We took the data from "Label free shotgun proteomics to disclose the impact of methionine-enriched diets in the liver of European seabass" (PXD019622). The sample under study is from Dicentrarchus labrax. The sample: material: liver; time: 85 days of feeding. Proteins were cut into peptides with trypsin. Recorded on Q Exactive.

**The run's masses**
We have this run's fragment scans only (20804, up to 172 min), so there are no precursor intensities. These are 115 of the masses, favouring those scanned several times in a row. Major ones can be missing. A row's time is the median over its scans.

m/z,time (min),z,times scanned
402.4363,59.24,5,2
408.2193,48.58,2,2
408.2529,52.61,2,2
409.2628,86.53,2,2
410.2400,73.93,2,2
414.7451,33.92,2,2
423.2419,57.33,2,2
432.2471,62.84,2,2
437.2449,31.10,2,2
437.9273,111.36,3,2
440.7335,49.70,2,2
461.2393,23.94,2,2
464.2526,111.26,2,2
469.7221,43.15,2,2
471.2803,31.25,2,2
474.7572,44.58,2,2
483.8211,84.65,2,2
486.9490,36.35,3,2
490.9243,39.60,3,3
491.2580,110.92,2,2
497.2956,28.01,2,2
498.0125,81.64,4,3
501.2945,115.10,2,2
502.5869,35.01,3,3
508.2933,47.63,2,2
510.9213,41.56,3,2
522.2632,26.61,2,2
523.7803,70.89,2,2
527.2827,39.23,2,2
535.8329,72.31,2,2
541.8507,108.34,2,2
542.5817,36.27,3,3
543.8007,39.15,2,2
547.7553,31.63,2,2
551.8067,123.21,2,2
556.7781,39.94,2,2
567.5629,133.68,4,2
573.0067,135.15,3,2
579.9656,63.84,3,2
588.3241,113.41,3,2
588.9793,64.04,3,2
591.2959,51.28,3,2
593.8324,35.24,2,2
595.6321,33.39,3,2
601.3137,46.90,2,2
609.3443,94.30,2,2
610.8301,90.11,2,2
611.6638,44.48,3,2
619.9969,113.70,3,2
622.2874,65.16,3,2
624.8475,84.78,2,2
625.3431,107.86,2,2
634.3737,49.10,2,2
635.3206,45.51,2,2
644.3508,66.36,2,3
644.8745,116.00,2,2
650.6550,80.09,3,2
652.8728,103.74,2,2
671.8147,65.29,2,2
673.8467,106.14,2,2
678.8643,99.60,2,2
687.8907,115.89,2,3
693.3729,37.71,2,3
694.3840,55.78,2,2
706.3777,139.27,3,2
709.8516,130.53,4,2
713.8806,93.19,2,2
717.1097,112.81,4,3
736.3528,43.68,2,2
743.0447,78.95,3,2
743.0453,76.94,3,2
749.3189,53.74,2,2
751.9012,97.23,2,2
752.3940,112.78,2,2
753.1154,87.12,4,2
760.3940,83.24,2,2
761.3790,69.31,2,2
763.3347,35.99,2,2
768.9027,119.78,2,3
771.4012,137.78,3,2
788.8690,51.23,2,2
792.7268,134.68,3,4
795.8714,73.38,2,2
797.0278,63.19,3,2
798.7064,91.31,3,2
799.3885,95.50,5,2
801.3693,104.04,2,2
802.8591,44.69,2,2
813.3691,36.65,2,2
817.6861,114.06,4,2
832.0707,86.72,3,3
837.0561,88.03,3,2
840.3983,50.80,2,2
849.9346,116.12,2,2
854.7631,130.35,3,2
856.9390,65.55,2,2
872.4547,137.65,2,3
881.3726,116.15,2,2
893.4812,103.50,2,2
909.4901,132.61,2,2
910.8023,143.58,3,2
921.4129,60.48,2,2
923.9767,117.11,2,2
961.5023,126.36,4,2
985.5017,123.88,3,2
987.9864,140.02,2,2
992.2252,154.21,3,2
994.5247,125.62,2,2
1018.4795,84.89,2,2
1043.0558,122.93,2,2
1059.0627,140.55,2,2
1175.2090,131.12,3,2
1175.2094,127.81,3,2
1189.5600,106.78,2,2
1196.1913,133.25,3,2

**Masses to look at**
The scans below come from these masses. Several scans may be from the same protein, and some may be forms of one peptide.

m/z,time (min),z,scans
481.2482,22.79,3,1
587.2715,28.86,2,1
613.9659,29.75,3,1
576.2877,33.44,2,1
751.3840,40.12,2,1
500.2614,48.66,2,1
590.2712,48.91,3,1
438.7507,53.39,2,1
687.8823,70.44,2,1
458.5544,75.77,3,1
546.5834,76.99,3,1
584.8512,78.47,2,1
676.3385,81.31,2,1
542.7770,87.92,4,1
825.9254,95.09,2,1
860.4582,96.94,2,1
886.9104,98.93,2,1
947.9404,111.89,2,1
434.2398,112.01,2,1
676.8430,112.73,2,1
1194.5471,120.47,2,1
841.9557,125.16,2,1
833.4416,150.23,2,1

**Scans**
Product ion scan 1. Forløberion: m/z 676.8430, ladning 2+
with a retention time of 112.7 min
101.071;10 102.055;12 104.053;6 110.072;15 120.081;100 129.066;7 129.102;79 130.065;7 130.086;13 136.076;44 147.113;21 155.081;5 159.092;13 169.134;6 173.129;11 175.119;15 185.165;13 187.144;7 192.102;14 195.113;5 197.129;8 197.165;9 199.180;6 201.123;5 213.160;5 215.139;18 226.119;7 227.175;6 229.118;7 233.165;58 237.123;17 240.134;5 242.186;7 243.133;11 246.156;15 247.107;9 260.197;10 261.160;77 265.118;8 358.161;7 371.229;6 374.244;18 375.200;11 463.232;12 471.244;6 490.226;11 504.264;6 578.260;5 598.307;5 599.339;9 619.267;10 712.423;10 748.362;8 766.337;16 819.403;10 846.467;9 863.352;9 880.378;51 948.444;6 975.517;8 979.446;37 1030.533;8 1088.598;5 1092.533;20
Annotated peaks:
- 175.119: y(1) +R
- 246.156: y(2) +A
- 375.200: y(3) +E
- 490.226: y(4) +D
- 619.267: y(5) +E
- 766.337: y(6) +F
- 880.378: y(7) +N
- 979.446: y(8) +V
- 1092.533: y(9) +L
- 261.160: b(2) +FL
- 374.244: b(3) +L
- 863.352: y(7)-NH3
- 233.165: a(2)
- 185.165: internal-LV-CO
- 199.180: internal-LL-CO
- 213.160: internal-LV
- 227.175: internal-LL
- 102.055: E immonium
- 120.081: F immonium
Rank 1: FLLVNFEDEAR, probability 99%

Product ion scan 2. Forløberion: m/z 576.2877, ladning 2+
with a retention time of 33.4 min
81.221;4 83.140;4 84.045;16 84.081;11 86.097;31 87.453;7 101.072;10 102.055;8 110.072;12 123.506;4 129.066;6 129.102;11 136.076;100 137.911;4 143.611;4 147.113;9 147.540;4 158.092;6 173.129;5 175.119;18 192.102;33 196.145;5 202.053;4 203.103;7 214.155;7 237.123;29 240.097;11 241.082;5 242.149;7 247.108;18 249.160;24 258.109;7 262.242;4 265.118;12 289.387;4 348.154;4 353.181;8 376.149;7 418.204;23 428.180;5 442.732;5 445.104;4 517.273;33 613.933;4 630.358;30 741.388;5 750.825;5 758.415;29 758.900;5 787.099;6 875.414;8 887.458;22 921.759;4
Annotated peaks:
- 175.119: y(1) +R
- 418.204: y(3) +NE
- 517.273: y(4) +V
- 630.358: y(5) +L
- 758.415: y(6) +Q
- 887.458: y(7) +E
- 265.118: b(2) +YT
- 158.092: y(1)-NH3
- 741.388: y(6)-NH3
- 247.108: b(2)-H2O
- 376.149: b(3)-H2O
- 237.123: a(2)
- 214.155: internal-QL-CO
- 240.097: internal-EQ-H2O
- 242.149: internal-QL
- 258.109: internal-EQ
- 84.045: E-H2O immonium
- 86.097: L/I immonium
- 101.072: Q immonium
- 102.055: E immonium
- 136.076: Y immonium
Rank 1: YTEQLVNER, probability 99%

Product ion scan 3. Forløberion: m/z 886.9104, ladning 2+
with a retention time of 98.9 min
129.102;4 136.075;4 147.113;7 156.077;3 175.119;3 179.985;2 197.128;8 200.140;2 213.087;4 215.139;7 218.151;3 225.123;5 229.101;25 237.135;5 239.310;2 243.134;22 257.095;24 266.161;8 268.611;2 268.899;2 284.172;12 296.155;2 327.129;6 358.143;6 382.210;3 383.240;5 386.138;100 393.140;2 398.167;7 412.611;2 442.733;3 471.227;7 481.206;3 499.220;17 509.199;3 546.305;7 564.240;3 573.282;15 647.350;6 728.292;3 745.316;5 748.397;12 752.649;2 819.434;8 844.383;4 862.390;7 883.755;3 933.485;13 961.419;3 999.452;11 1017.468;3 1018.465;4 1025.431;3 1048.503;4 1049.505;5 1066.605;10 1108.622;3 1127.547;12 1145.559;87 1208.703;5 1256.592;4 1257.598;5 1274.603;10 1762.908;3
Annotated peaks:
- 147.113: y(1) +K
- 284.172: y(2) +H
- 383.240: y(3) +V
- 546.305: y(4) +Y
- 647.350: y(5) +T
- 748.397: y(6) +T
- 819.434: y(7) +A
- 933.485: y(8) +N
- 1048.503: y(9) +D
- 1145.559: y(10) +P
- 573.282: y(10)^2
- 1274.603: y(11) +E
- 257.095: b(2) +C(+39.99)I
- 386.138: b(3) +E
- 499.220: b(4) +L
- 1025.431: b(9)
- 129.102: y(1)-H2O
- 266.161: y(2)-H2O
- 1127.547: y(10)-H2O
- 1256.592: y(11)-H2O
- 481.206: b(4)-H2O
- 229.101: a(2)
- 358.143: a(3)
- 471.227: a(4)
- 213.087: internal-PD
- 215.139: internal-IE-CO
- 225.123: internal-IE-H2O
- 237.135: internal-VH
- 243.134: internal-IE
- 327.129: internal-PDN
- 398.167: internal-PDNA
- 136.075: Y immonium
- 1049.505: y(9) 13C
- 1257.598: y(11)-H2O 13C
Rank 1: C(+39.99)IELEPDNATTYVHK, probability 75%

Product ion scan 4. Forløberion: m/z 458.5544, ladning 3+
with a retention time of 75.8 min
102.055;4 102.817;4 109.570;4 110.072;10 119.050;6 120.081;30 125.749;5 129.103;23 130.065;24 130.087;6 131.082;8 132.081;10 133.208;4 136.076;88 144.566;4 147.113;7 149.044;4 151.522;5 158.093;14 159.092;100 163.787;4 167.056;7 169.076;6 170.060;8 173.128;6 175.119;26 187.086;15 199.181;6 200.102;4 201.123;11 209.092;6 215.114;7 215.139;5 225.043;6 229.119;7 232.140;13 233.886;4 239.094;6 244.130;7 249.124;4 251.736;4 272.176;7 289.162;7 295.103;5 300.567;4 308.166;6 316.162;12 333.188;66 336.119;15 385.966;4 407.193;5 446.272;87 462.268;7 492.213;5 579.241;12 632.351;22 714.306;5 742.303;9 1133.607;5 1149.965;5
Annotated peaks:
- 175.119: y(1) +R
- 232.140: y(2) +G
- 333.188: y(3) +T
- 446.272: y(4) +I
- 632.351: y(5) +W
- 244.130: b(2) +DK
- 579.241: b(5) +DGY
- 742.303: b(6) +Y
- 158.093: y(1)-NH3
- 215.114: y(2)-NH3
- 316.162: y(3)-NH3
- 308.166: y(5)-NH3^2
- 714.306: a(6)
- 215.139: internal-IT
- 336.119: internal-DGY
- 136.076: Y immonium
- 159.092: W immonium
Rank 1: DKDGYYWITGR, probability 98%

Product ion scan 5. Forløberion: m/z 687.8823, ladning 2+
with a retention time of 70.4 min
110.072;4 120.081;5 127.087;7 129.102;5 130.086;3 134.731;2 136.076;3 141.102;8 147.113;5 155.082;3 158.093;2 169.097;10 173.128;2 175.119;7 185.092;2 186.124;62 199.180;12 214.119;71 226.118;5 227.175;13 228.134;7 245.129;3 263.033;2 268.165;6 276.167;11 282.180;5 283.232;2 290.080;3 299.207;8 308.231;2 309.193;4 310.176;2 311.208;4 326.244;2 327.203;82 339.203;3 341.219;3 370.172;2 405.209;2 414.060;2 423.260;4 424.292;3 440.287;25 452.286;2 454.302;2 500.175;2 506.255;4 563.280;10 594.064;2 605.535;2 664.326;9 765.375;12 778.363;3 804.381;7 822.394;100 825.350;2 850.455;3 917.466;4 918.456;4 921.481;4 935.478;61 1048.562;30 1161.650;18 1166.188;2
Annotated peaks:
- 175.119: y(1) +R
- 276.167: y(2) +T
- 405.209: y(3) +E
- 506.255: y(4) +T
- 563.280: y(5) +G
- 664.326: y(6) +T
- 765.375: y(7) +T
- 822.394: y(8) +G
- 935.478: y(9) +I
- 1048.562: y(10) +L
- 1161.650: y(11) +L
- 214.119: b(2) +NV
- 327.203: b(3) +L
- 440.287: b(4) +L
- 158.093: y(1)-NH3
- 804.381: y(8)-H2O
- 917.466: y(9)-H2O
- 918.456: y(9)-NH3
- 309.193: b(3)-H2O
- 310.176: b(3)-NH3
- 423.260: b(4)-NH3
- 186.124: a(2)
- 299.207: a(3)
- 199.180: internal-LL-CO
- 227.175: internal-LL
- 326.244: internal-VLL
Rank 1: NVLLIGTTGTETR, probability 99%

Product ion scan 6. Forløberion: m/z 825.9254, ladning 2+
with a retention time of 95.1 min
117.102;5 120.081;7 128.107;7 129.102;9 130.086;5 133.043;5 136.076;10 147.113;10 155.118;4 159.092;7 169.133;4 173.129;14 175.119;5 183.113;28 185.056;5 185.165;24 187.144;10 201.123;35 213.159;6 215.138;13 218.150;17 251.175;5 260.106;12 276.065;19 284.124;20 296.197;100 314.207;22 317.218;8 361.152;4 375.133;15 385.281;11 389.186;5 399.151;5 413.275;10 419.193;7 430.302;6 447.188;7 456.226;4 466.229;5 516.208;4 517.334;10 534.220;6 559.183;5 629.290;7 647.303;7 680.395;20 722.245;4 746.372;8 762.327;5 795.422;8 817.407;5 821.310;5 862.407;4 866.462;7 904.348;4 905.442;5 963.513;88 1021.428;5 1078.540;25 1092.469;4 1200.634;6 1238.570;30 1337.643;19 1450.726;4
Annotated peaks:
- 147.113: y(1) +K
- 218.150: y(2) +A
- 317.218: y(3) +V
- 430.302: y(4) +L
- 517.334: y(5) +S
- 680.395: y(6) +Y
- 795.422: y(7) +D
- 866.462: y(8) +A
- 963.513: y(9) +P
- 1078.540: y(10) +D
- 1238.570: y(11) +C(+57.02)
- 1337.643: y(12) +V
- 1450.726: y(13) +I
- 201.123: b(2) +VT
- 314.207: b(3) +I
- 413.275: b(4) +V
- 129.102: y(1)-H2O
- 130.086: y(1)-NH3
- 183.113: b(2)-H2O
- 296.197: b(3)-H2O
- 173.129: a(2)
- 385.281: a(4)
- 817.407: parent-NH3^2
- 185.165: internal-IV-CO
- 187.144: internal-TI-CO
- 213.159: internal-IV
- 215.138: internal-TI
- 260.106: internal-VC(+57.02)
- 276.065: internal-C(+57.02)D
- 284.124: internal-DPA
- 375.133: internal-VC(+57.02)D
- 399.151: internal-DPAD
- 447.188: internal-PADY
- 534.220: internal-PADYS
- 647.303: internal-PADYSL
- 133.043: C(cam) immonium
- 136.076: Y immonium
Rank 1: VTIVC(+57.02)DPADYSLVAK, probability 99%

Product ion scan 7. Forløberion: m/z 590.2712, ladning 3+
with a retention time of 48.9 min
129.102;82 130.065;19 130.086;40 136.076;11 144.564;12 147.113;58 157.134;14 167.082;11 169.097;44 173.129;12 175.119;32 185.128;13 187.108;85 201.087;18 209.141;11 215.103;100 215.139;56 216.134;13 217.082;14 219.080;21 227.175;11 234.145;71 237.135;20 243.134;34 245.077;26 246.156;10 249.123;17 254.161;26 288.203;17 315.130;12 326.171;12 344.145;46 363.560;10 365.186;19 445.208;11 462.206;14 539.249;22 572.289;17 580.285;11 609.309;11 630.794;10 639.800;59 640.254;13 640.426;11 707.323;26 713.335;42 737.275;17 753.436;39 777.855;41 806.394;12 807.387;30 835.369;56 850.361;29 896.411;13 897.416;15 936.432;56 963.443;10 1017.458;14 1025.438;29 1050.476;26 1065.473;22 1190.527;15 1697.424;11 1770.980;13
Annotated peaks:
- 147.113: y(1) +K
- 234.145: y(2) +S
- 365.186: y(3) +M
- 539.249: y(5) +SS
- 1025.438: y(10)
- 639.800: y(12)^2 +PR
- 713.335: y(13)^2 +F
- 777.855: y(14)^2 +E
- 835.369: y(15)^2 +D
- 215.103: b(2) +VD
- 344.145: b(3) +E
- 129.102: y(1)-H2O
- 130.086: y(1)-NH3
- 216.134: y(2)-H2O
- 630.794: y(12)-H2O^2
- 187.108: a(2)
- 217.082: internal-DE-CO
- 219.080: internal-MS
- 245.077: internal-DE
- 254.161: internal-PR
- 609.309: internal-PRPGSN
Rank 1: VDEFPRPGSNMSSMSK, probability 99%

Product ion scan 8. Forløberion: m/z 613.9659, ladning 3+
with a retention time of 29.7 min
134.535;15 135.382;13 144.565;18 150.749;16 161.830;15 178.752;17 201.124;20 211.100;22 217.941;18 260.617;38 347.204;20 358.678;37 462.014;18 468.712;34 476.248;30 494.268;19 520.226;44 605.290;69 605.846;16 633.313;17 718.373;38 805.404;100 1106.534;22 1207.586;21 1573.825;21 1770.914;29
Annotated peaks:
- 347.204: y(3) +TAR
- 476.248: y(4) +E
- 605.290: y(5) +E
- 718.373: y(6) +I
- 805.404: y(7) +S
- 1106.534: y(10) +SDV
- 1207.586: y(11) +T
- 520.226: b(5)
- 260.617: b(5)^2
- 633.313: b(6) +L
- 468.712: b(9)^2 +TSD
- 358.678: b(7)-H2O^2
- 201.124: internal-SI
Rank 1: HSSHALTSDVSIEETAR, probability 99%

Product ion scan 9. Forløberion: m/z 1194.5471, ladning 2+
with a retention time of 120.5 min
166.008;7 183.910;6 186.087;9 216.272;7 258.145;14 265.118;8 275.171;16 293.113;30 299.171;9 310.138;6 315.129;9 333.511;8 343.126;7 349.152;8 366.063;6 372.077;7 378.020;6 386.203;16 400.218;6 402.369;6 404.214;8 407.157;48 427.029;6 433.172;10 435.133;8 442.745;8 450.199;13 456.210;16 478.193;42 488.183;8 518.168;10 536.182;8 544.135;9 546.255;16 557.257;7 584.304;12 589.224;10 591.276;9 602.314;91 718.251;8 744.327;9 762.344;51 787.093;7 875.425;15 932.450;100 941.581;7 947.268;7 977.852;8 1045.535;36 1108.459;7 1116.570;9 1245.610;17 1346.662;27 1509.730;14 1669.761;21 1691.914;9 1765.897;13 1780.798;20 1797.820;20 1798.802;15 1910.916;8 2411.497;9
Annotated peaks:
- 275.171: y(2) +QK
- 404.214: y(3) +E
- 602.314: y(5) +PT
- 762.344: y(6) +C(+57.02)
- 875.425: y(7) +L
- 932.450: y(8) +G
- 1045.535: y(9) +I
- 1116.570: y(10) +A
- 1245.610: y(11) +E
- 1346.662: y(12) +T
- 1509.730: y(13) +Y
- 1669.761: y(14) +C(+57.02)
- 1797.820: y(15) +Q
- 1910.916: y(16) +I
- 293.113: b(2) +YE
- 407.157: b(3) +N
- 478.193: b(4) +A
- 591.276: b(5) +I
- 258.145: y(2)-NH3
- 386.203: y(3)-H2O
- 584.304: y(5)-H2O
- 744.327: y(6)-H2O
- 1780.798: y(15)-NH3
- 265.118: a(2)
- 450.199: a(4)
- 186.087: internal-NA
- 299.171: internal-NAI
- 315.129: internal-ENA
- 456.210: internal-PTEQ
- 488.183: internal-C(+57.02)PTE
Rank 1: YENAIQC(+57.02)YTEAIGLC(+57.02)PTEQK, probability 99%

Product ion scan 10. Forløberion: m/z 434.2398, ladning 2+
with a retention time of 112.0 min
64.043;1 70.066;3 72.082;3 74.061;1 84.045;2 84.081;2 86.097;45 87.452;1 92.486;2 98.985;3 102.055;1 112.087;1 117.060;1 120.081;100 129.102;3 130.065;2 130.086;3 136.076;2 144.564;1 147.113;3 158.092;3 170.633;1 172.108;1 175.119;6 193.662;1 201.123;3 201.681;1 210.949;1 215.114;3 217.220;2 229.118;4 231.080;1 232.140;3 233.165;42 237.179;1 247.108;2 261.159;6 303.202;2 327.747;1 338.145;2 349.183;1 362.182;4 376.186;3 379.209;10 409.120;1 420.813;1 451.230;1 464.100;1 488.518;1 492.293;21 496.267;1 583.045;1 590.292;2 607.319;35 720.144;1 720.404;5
Annotated peaks:
- 175.119: y(1) +R
- 232.140: y(2) +G
- 379.209: y(3) +F
- 492.293: y(4) +L
- 607.319: y(5) +D
- 720.404: y(6) +L
- 261.159: b(2) +FL
- 376.186: b(3) +D
- 158.092: y(1)-NH3
- 215.114: y(2)-NH3
- 362.182: y(3)-NH3
- 590.292: y(5)-NH3
- 233.165: a(2)
- 201.123: internal-LD-CO
- 229.118: internal-LD
- 86.097: L/I immonium
- 112.087: R-NH3 immonium
- 120.081: F immonium
Rank 1: FLDLFGR, probability 99%

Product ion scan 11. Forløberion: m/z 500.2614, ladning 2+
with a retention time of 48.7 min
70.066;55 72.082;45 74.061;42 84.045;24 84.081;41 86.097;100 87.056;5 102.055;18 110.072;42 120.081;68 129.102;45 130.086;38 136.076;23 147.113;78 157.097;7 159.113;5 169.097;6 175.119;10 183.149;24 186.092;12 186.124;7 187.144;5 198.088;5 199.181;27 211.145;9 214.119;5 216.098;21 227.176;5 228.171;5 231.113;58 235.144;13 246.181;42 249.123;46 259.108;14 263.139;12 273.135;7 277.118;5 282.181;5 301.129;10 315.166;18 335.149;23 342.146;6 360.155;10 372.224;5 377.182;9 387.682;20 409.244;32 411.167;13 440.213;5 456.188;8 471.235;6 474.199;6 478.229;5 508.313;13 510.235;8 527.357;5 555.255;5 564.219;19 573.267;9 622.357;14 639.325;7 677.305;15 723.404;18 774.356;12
Annotated peaks:
- 147.113: y(1) +K
- 246.181: y(2) +V
- 409.244: y(3) +Y
- 508.313: y(4) +V
- 622.357: y(5) +N
- 723.404: y(6) +T
- 277.118: b(2) +EF
- 129.102: y(1)-H2O
- 130.086: y(1)-NH3
- 228.171: y(2)-H2O
- 259.108: b(2)-H2O
- 360.155: b(3)-H2O
- 474.199: b(4)-H2O
- 573.267: b(5)-H2O
- 102.055: a(1)
- 249.123: a(2)
- 315.166: internal-TNV
- 377.182: internal-NVY
- 478.229: internal-TNVY
- 72.082: V immonium
- 74.061: T immonium
- 84.045: E-H2O immonium
- 84.081: K-NH3 immonium
- 87.056: N immonium
- 120.081: F immonium
- 136.076: Y immonium
Rank 1: EFTNVYVK, probability 99%

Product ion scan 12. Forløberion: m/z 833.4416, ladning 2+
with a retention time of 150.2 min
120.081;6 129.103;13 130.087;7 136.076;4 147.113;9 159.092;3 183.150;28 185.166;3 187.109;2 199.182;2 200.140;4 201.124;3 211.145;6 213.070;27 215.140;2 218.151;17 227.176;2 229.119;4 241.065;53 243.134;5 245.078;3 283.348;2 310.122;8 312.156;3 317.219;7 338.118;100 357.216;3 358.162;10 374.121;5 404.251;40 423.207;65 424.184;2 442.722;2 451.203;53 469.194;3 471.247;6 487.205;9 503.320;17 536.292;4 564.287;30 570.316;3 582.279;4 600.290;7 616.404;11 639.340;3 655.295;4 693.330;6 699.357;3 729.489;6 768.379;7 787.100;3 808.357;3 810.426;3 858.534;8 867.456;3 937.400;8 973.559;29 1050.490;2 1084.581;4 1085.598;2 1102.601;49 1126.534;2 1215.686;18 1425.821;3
Annotated peaks:
- 147.113: y(1) +K
- 218.151: y(2) +A
- 317.219: y(3) +V
- 404.251: y(4) +S
- 503.320: y(5) +V
- 616.404: y(6) +L
- 729.489: y(7) +L
- 858.534: y(8) +E
- 973.559: y(9) +D
- 1102.601: y(10) +E
- 1215.686: y(11) +L
- 1425.821: y(13) +PL
- 241.065: b(2) +C(+39.99)P
- 338.118: b(3) +P
- 451.203: b(4) +L
- 564.287: b(5) +L
- 693.330: b(6) +E
- 808.357: b(7) +D
- 937.400: b(8) +E
- 1050.490: b(9) +L
- 129.103: y(1)-H2O
- 130.087: y(1)-NH3
- 200.140: y(2)-H2O
- 201.124: y(2)-NH3
- 213.070: a(2)
- 310.122: a(3)
- 423.207: a(4)
- 536.292: a(5)
- 183.150: internal-PL-CO
- 187.109: internal-VS
- 199.182: internal-LL-CO
- 211.145: internal-PL
- 215.140: internal-LE-CO
- 227.176: internal-LL
- 243.134: internal-LE
- 245.078: internal-ED
- 357.216: internal-VSVA
- 358.162: internal-LED
- 374.121: internal-EDE
- 471.247: internal-LLED
- 487.205: internal-LEDE
Rank 1: C(+39.99)PPLLEDELLVSVAK, probability 75%

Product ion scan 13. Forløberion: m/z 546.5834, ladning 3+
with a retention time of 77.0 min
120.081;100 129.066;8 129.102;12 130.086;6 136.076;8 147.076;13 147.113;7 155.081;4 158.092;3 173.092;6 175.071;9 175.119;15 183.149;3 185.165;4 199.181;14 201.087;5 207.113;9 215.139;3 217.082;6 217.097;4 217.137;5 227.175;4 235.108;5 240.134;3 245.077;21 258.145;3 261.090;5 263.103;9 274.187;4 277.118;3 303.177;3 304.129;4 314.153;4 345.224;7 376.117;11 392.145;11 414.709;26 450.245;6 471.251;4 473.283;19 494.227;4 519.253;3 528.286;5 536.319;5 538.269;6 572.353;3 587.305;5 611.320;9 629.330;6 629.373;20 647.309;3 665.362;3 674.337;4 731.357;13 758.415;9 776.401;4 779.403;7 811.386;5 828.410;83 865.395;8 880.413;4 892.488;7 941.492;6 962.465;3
Annotated peaks:
- 175.119: y(1) +R
- 303.177: y(2) +Q
- 450.245: y(3) +F
- 587.305: y(4) +H
- 674.337: y(5) +S
- 731.357: y(6) +G
- 828.410: y(7) +P
- 414.709: y(7)^2
- 941.492: y(8) +L
- 471.251: y(8)^2
- 175.071: b(2) +SS
- 158.092: y(1)-NH3
- 811.386: y(7)-NH3
- 304.129: b(3)-H2O
- 147.076: a(2)
- 155.081: internal-PG
- 207.113: internal-SF-CO
- 217.082: internal-DE-CO
- 217.097: internal-SF-H2O
- 235.108: internal-SF
- 245.077: internal-DE
- 261.090: internal-EM
- 263.103: internal-FD
- 376.117: internal-DEM
- 392.145: internal-FDE
- 120.081: F immonium
Rank 1: SSFDEMLPGSHFQR, probability 99%
Looks chimeric with: AELNEFLTR (2+), giving b(2) 201.087, y(4) 536.319, y(5) 665.362, y(6) 779.403, y(7) 892.488

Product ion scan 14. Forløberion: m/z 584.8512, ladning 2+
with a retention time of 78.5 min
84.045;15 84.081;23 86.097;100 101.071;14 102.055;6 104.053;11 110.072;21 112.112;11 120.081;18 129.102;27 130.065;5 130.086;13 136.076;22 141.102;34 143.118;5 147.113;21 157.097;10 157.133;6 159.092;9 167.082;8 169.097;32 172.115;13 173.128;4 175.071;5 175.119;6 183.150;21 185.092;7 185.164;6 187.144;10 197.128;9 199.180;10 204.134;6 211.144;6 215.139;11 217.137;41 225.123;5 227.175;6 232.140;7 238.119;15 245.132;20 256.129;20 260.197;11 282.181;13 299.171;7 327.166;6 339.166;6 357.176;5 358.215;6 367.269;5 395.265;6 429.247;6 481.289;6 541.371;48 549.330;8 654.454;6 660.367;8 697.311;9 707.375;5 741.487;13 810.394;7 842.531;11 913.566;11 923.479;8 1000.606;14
Annotated peaks:
- 147.113: y(1) +K
- 260.197: y(2) +L
- 541.371: y(5) +PAI
- 654.454: y(6) +I
- 741.487: y(7) +S
- 842.531: y(8) +T
- 913.566: y(9) +A
- 1000.606: y(10) +S
- 549.330: y(11)^2 +P
- 169.097: b(2) +AP
- 256.129: b(3) +S
- 327.166: b(4) +A
- 129.102: y(1)-H2O
- 130.086: y(1)-NH3
- 238.119: b(3)-H2O
- 707.375: b(8)-H2O
- 141.102: a(2)
- 299.171: a(4)
- 157.097: internal-PS-CO
- 167.082: internal-PS-H2O
- 183.150: internal-IP-CO
- 185.092: internal-PS
- 199.180: internal-IL-CO
- 211.144: internal-IP
- 227.175: internal-IL
- 282.181: internal-IPA
- 357.176: internal-PSAT
- 395.265: internal-IPAI
- 84.081: K-NH3 immonium
- 86.097: L/I immonium
Rank 1: APSATSIPAILK, probability 99%
Looks chimeric with: MLLLSQDYGK (2+), giving y(2) 204.134, b(2) 245.132, b(3) 358.215, y(6) 697.311, y(7) 810.394, y(8) 923.479

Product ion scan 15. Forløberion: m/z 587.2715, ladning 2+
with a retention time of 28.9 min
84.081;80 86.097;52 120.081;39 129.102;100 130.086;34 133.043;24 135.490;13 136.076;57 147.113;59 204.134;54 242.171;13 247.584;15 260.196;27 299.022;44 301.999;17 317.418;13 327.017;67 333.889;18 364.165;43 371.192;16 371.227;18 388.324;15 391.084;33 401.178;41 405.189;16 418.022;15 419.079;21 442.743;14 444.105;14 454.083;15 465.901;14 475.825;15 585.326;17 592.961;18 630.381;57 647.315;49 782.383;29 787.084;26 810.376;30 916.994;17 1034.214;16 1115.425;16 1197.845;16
Annotated peaks:
- 147.113: y(1) +K
- 204.134: y(2) +G
- 364.165: y(3) +C(+57.02)
- 401.178: b(3) +RED
- 647.315: b(5) +VF
- 810.376: b(6) +Y
- 129.102: y(1)-H2O
- 130.086: y(1)-NH3
- 782.383: a(6)
- 84.081: K-NH3 immonium
- 120.081: F immonium
- 133.043: C(cam) immonium
- 136.076: Y immonium
Rank 1: REDVFYC(+57.02)GK, probability 99%

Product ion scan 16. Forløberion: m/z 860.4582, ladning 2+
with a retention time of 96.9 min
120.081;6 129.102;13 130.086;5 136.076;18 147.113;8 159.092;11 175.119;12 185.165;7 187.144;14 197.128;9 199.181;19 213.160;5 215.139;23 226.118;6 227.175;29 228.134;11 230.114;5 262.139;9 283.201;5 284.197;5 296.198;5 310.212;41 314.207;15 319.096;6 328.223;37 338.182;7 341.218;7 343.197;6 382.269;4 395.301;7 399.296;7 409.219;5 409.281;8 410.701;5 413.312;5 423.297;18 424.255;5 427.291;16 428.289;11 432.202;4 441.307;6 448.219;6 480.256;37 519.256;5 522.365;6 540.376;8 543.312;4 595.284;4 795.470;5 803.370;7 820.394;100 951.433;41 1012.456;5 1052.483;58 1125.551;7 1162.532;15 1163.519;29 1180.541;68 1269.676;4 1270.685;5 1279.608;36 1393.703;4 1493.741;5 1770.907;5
Annotated peaks:
- 175.119: y(1) +R
- 338.182: y(2) +Y
- 409.219: y(3) +A
- 480.256: y(4) +A
- 595.284: y(5) +D
- 820.394: y(7) +PQ
- 410.701: y(7)^2
- 951.433: y(8) +M
- 1052.483: y(9) +T
- 1180.541: y(10) +Q
- 1279.608: y(11) +V
- 1493.741: y(13) +TL
- 227.175: b(2) +IL
- 328.223: b(3) +T
- 441.307: b(4) +L
- 540.376: b(5) +V
- 803.370: y(7)-NH3
- 1162.532: y(10)-H2O
- 1163.519: y(10)-NH3
- 310.212: b(3)-H2O
- 423.297: b(4)-H2O
- 522.365: b(5)-H2O
- 199.181: a(2)
- 413.312: a(4)
- 185.165: internal-LV-CO
- 187.144: internal-LT-CO
- 197.128: internal-LT-H2O
- 213.160: internal-LV
- 215.139: internal-LT
- 226.118: internal-PQ
- 228.134: internal-VQ
- 230.114: internal-QT
- 296.198: internal-TLV-H2O
- 314.207: internal-TLV
- 341.218: internal-LVQ
- 427.291: internal-LTLV
- 136.076: Y immonium
Rank 1: ILTLVQTMPQDAAYR, probability 99%

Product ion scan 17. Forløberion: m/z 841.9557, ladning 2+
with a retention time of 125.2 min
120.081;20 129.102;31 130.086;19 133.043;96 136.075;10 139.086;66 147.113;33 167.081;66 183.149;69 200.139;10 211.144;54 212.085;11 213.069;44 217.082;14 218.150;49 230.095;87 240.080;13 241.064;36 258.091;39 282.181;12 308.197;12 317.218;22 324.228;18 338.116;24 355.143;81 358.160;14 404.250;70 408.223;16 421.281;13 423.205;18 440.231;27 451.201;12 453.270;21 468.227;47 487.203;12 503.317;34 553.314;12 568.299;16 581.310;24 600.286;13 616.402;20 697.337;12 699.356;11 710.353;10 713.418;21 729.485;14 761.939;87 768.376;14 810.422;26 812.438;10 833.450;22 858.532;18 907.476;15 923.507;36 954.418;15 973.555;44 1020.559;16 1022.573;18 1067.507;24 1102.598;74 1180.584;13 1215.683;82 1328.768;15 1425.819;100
Annotated peaks:
- 147.113: y(1) +K
- 218.150: y(2) +A
- 317.218: y(3) +V
- 404.250: y(4) +S
- 503.317: y(5) +V
- 616.402: y(6) +L
- 729.485: y(7) +L
- 858.532: y(8) +E
- 973.555: y(9) +D
- 1102.598: y(10) +E
- 1215.683: y(11) +L
- 1328.768: y(12) +L
- 1425.819: y(13) +P
- 713.418: y(13)^2
- 761.939: y(14)^2 +P
- 258.091: b(2) +C(+57.02)P
- 355.143: b(3) +P
- 468.227: b(4) +L
- 581.310: b(5) +L
- 710.353: b(6) +E
- 954.418: b(8) +DE
- 1067.507: b(9) +L
- 1180.584: b(10) +L
- 129.102: y(1)-H2O
- 130.086: y(1)-NH3
- 200.139: y(2)-H2O
- 240.080: b(2)-H2O
- 133.043: a(1)
- 230.095: a(2)
- 440.231: a(4)
- 553.314: a(5)
- 183.149: internal-PL-CO
- 211.144: internal-PL
- 308.197: internal-PPL
- 324.228: internal-PLL
- 358.160: internal-LED
- 421.281: internal-PPLL
- 453.270: internal-PLLE
- 487.203: internal-LEDE
- 568.299: internal-PLLED
- 697.337: internal-PLLEDE
Rank 1: C(+57.02)PPLLEDELLVSVAK, probability 99%

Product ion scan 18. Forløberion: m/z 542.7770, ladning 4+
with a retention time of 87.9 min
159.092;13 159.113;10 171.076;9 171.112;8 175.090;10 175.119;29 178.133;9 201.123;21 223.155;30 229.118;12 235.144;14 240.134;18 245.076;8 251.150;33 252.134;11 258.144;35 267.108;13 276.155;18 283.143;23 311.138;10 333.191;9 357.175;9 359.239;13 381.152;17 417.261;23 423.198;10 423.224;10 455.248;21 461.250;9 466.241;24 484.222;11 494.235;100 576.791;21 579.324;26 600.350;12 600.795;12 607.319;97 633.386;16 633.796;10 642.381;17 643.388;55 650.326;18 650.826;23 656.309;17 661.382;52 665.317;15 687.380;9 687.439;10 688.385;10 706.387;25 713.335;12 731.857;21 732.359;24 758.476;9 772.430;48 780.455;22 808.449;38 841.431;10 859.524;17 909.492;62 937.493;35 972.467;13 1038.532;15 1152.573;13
Annotated peaks:
- 175.119: y(1) +R
- 359.239: y(3) +AL
- 643.388: y(6) +VGQ
- 772.430: y(7) +E
- 909.492: y(8) +H
- 455.248: y(8)^2
- 1038.532: y(9) +E
- 1152.573: y(10) +N
- 576.791: y(10)^2
- 650.326: y(11)^2 +F
- 731.857: y(12)^2 +Y
- 251.150: b(2) +HI
- 423.198: b(4) +DG
- 494.235: b(5) +A
- 607.319: b(6) +L
- 706.387: b(7) +V
- 223.155: a(2)
- 466.241: a(5)
- 579.324: a(6)
- 201.123: internal-ID-CO
- 229.118: internal-ID
- 267.108: internal-EH
- 283.143: internal-YF-CO
- 311.138: internal-YF
- 357.175: internal-IDGA
- 381.152: internal-NEH
- 650.826: y(11)^2 13C
- 732.359: y(12)^2 13C
Rank 1: HIDGALVYFNEHEVGQALR, probability 99%
Looks chimeric with: RLFPFFEK (2+), giving y(2) 276.155, b(3) 417.261, y(3) 423.224, b(5) 661.382, b(6) 808.449, b(7) 937.493

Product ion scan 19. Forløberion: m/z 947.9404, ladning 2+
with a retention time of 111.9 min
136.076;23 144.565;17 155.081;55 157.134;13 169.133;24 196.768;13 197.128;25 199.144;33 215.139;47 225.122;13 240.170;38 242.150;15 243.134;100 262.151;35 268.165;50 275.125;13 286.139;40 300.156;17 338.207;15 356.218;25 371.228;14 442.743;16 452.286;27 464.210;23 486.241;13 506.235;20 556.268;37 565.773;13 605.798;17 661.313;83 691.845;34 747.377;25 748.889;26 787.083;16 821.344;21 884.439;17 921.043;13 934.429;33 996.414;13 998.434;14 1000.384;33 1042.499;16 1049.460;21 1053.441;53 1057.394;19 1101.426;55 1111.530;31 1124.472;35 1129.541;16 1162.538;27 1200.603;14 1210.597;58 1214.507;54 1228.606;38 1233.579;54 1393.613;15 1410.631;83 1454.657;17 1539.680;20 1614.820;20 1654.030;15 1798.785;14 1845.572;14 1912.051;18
Annotated peaks:
- 262.151: y(2) +SR
- 464.210: y(4) +SD
- 1000.384: y(8)
- 1101.426: y(9) +T
- 1214.507: y(10) +L
- 1410.631: y(12) +PV
- 1539.680: y(13) +E
- 243.134: b(2) +EL
- 356.218: b(3) +I
- 1393.613: y(12)-NH3
- 225.122: b(2)-H2O
- 338.207: b(3)-H2O
- 215.139: a(2)
Rank 1: ELIEPVLTC(+57.02)FNDSDSR, probability 90%

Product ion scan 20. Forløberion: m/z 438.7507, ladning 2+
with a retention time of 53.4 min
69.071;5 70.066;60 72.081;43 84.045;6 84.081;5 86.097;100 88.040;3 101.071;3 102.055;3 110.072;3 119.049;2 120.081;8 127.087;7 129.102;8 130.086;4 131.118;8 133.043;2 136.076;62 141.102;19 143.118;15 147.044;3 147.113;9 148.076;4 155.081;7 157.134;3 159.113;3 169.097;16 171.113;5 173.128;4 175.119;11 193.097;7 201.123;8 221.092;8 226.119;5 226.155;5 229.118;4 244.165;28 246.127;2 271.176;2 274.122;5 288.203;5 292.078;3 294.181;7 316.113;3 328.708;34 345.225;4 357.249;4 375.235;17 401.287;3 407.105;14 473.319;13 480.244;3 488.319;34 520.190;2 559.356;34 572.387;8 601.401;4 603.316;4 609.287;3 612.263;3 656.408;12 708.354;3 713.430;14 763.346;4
Annotated peaks:
- 175.119: y(1) +R
- 288.203: y(2) +I
- 375.235: y(3) +S
- 488.319: y(4) +L
- 559.356: y(5) +A
- 656.408: y(6) +P
- 328.708: y(6)^2
- 713.430: y(7) +G
- 221.092: b(2) +YG
- 271.176: y(2)-NH3
- 193.097: a(2)
- 127.087: internal-GP-CO
- 141.102: internal-PA-CO
- 155.081: internal-GP
- 169.097: internal-PA
- 173.128: internal-LS-CO
- 201.123: internal-LS
- 226.119: internal-GPA
- 70.066: P immonium
- 86.097: L/I immonium
- 136.076: Y immonium
Rank 1: YGPALSIR, probability 99%

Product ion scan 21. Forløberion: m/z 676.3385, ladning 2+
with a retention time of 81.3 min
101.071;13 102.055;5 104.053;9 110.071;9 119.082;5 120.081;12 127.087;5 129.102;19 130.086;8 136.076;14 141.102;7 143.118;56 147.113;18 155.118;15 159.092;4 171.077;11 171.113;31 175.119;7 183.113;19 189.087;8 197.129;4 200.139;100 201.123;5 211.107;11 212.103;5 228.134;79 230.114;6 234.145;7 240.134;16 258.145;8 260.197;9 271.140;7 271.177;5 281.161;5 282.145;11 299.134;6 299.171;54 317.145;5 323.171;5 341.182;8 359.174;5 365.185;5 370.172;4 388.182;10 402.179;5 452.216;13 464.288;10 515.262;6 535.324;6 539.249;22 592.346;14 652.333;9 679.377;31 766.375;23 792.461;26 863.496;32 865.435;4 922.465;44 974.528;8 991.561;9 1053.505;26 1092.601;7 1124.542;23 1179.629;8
Annotated peaks:
- 147.113: y(1) +K
- 234.145: y(2) +S
- 365.185: y(3) +M
- 452.216: y(4) +S
- 539.249: y(5) +S
- 652.333: y(6) +L
- 766.375: y(7) +N
- 865.435: y(8) +V
- 922.465: y(9) +G
- 1053.505: y(10) +M
- 1124.542: y(11) +A
- 228.134: b(2) +NL
- 299.171: b(3) +A
- 129.102: y(1)-H2O
- 130.086: y(1)-NH3
- 211.107: b(2)-NH3
- 281.161: b(3)-H2O
- 282.145: b(3)-NH3
- 200.139: a(2)
- 271.177: a(3)
- 183.113: internal-LS-H2O
- 201.123: internal-LS
- 271.140: internal-GVN
- 359.174: internal-AMGV
- 402.179: internal-MGVN
- 104.053: M immonium
Rank 1: NLAMGVNLSSMSK, probability 99%
Looks chimeric with: AVSTQALSGAGFLK (2+), giving b(2) 171.113, b(3) 258.145, y(2) 260.197, y(4) 464.288, y(5) 535.324, y(6) 592.346, y(7) 679.377, y(8) 792.461, y(9) 863.496, y(10) 991.561, y(11) 1092.601, y(12) 1179.629

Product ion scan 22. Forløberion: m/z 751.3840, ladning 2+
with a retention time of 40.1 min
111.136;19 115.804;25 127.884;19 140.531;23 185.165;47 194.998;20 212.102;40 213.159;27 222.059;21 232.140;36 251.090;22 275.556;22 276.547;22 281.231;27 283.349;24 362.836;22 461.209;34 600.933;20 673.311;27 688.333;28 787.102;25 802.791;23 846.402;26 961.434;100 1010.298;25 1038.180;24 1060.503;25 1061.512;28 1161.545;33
Annotated peaks:
- 232.140: y(2) +GR
- 461.209: y(5) +GGD
- 688.333: y(7) +VQ
- 846.402: y(9) +SA
- 961.434: y(10) +D
- 1060.503: y(11) +V
- 1161.545: y(12) +T
- 213.159: b(2) +VI
- 185.165: a(2)
- 1061.512: y(11) 13C
Rank 1: VIQTVDSAVQGGDGR, probability 99%

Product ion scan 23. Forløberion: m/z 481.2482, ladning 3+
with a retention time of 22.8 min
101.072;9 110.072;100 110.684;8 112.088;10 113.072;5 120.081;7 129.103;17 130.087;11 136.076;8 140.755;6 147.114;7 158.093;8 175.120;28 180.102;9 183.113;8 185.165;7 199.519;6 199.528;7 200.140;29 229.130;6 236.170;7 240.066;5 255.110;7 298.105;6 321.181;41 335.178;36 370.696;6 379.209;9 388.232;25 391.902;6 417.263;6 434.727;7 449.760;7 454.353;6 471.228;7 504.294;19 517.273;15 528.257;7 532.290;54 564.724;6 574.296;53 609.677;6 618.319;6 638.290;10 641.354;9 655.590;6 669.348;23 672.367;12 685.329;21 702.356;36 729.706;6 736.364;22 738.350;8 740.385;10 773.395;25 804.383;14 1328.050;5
Annotated peaks:
- 175.120: y(1) +R
- 388.232: y(4) +AAA
- 517.273: y(5) +E
- 574.296: y(6) +G
- 702.356: y(7) +Q
- 773.395: y(8) +A
- 532.290: b(4)
- 669.348: b(5) +H
- 335.178: b(5)^2
- 740.385: b(6) +A
- 370.696: b(6)^2
- 434.727: b(7)^2 +Q
- 158.093: y(1)-NH3
- 229.130: y(2)-NH3
- 685.329: y(7)-NH3
- 255.110: b(2)-NH3
- 504.294: a(4)
- 641.354: a(5)
- 417.263: internal-RLF
- 101.072: Q immonium
- 110.072: H immonium
- 112.088: R-NH3 immonium
- 120.081: F immonium
Rank 1: DRLFHAQGEAAAR, probability 99%

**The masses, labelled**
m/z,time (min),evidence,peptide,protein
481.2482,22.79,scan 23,DRLFHAQGEAAAR,SEC31A
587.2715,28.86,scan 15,REDVFYC(+57.02)GK,NADP-dependent oxidoreductase domain-containing protein (A0A8C4FD51)
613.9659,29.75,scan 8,HSSHALTSDVSIEETAR,Zgc:162297 (A0A8P4G5M6)
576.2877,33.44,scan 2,YTEQLVNER,NADH dehydrogenase [ubiquinone] 1 alpha subcomplex subunit 5 (A0A8C4GMK3)
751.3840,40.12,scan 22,VIQTVDSAVQGGDGR,foxk1
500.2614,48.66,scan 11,EFTNVYVK,a variant or close relative of Polyadenylate-binding protein (A0A8C4E863)
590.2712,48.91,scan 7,VDEFPRPGSNMSSMSK,Acetyl-CoA acetyltransferase 2 (A0A8C4HHW6)
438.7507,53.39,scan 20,YGPALSIR,Polyadenylate-binding protein (A0A8C4E863)
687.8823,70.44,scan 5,NVLLIGTTGTETR,ddi2
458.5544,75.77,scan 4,DKDGYYWITGR,acss2l
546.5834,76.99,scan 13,SSFDEMLPGSHFQR,ogdha
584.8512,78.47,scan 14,APSATSIPAILK,prpf19
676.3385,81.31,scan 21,NLAMGVNLSSMSK,PCNA
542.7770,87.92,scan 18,HIDGALVYFNEHEVGQALR,NADP-dependent oxidoreductase domain-containing protein (A0A8C4FD51)
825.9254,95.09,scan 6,VTIVC(+57.02)DPADYSLVAK,atic
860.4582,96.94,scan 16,ILTLVQTMPQDAAYR,NADH dehydrogenase [ubiquinone] 1 alpha subcomplex subunit 5 (A0A8C4GMK3)
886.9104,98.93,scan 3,C(+39.99)IELEPDNATTYVHK (uncertain),"Mitochondrial import receptor subunit TOM70 (A0A8C4GQS6), if the peptide is right"
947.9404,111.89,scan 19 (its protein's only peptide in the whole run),ELIEPVLTC(+57.02)FNDSDSR,vac14 (rests on one peptide)
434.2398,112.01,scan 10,FLDLFGR,Zgc:162297 (A0A8P4G5M6)
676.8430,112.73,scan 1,FLLVNFEDEAR,SEC31A
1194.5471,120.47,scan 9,YENAIQC(+57.02)YTEAIGLC(+57.02)PTEQK,Mitochondrial import receptor subunit TOM70 (A0A8C4GQS6)
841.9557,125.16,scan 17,C(+57.02)PPLLEDELLVSVAK,NADP-dependent oxidoreductase domain-containing protein (A0A8C4FD51)
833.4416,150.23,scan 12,C(+39.99)PPLLEDELLVSVAK (uncertain),"NADP-dependent oxidoreductase domain-containing protein (A0A8C4FD51), if the peptide is right"

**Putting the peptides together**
- Scans 1 and 23: 2 peptides of Protein transport protein Sec31A (SEC31A, E6ZHJ5). These scans cover residues 473-483 and 784-796 of its 1220 residues.
- Scans 2 and 16: 2 peptides of NADH dehydrogenase [ubiquinone] 1 alpha subcomplex subunit 5 (A0A8C4GMK3). These scans cover residues 74-88 and 90-98 of its 159 residues.
- Scans 8 and 10: 2 peptides of Zgc:162297 (zgc:162297, A0A8P4G5M6). These scans cover residues 3-9 and 162-178 of its 268 residues.
- Scans 11 and 20: 2 peptides of Polyadenylate-binding protein (LOC127366392, A0A8C4E863) or of its close relatives.
- Scans 15, 17 and 18: 3 peptides of NADP-dependent oxidoreductase domain-containing protein (A0A8C4FD51). These scans cover residues 49-67, 77-85 and 233-247 of its 324 residues. Scan 12 may belong here too.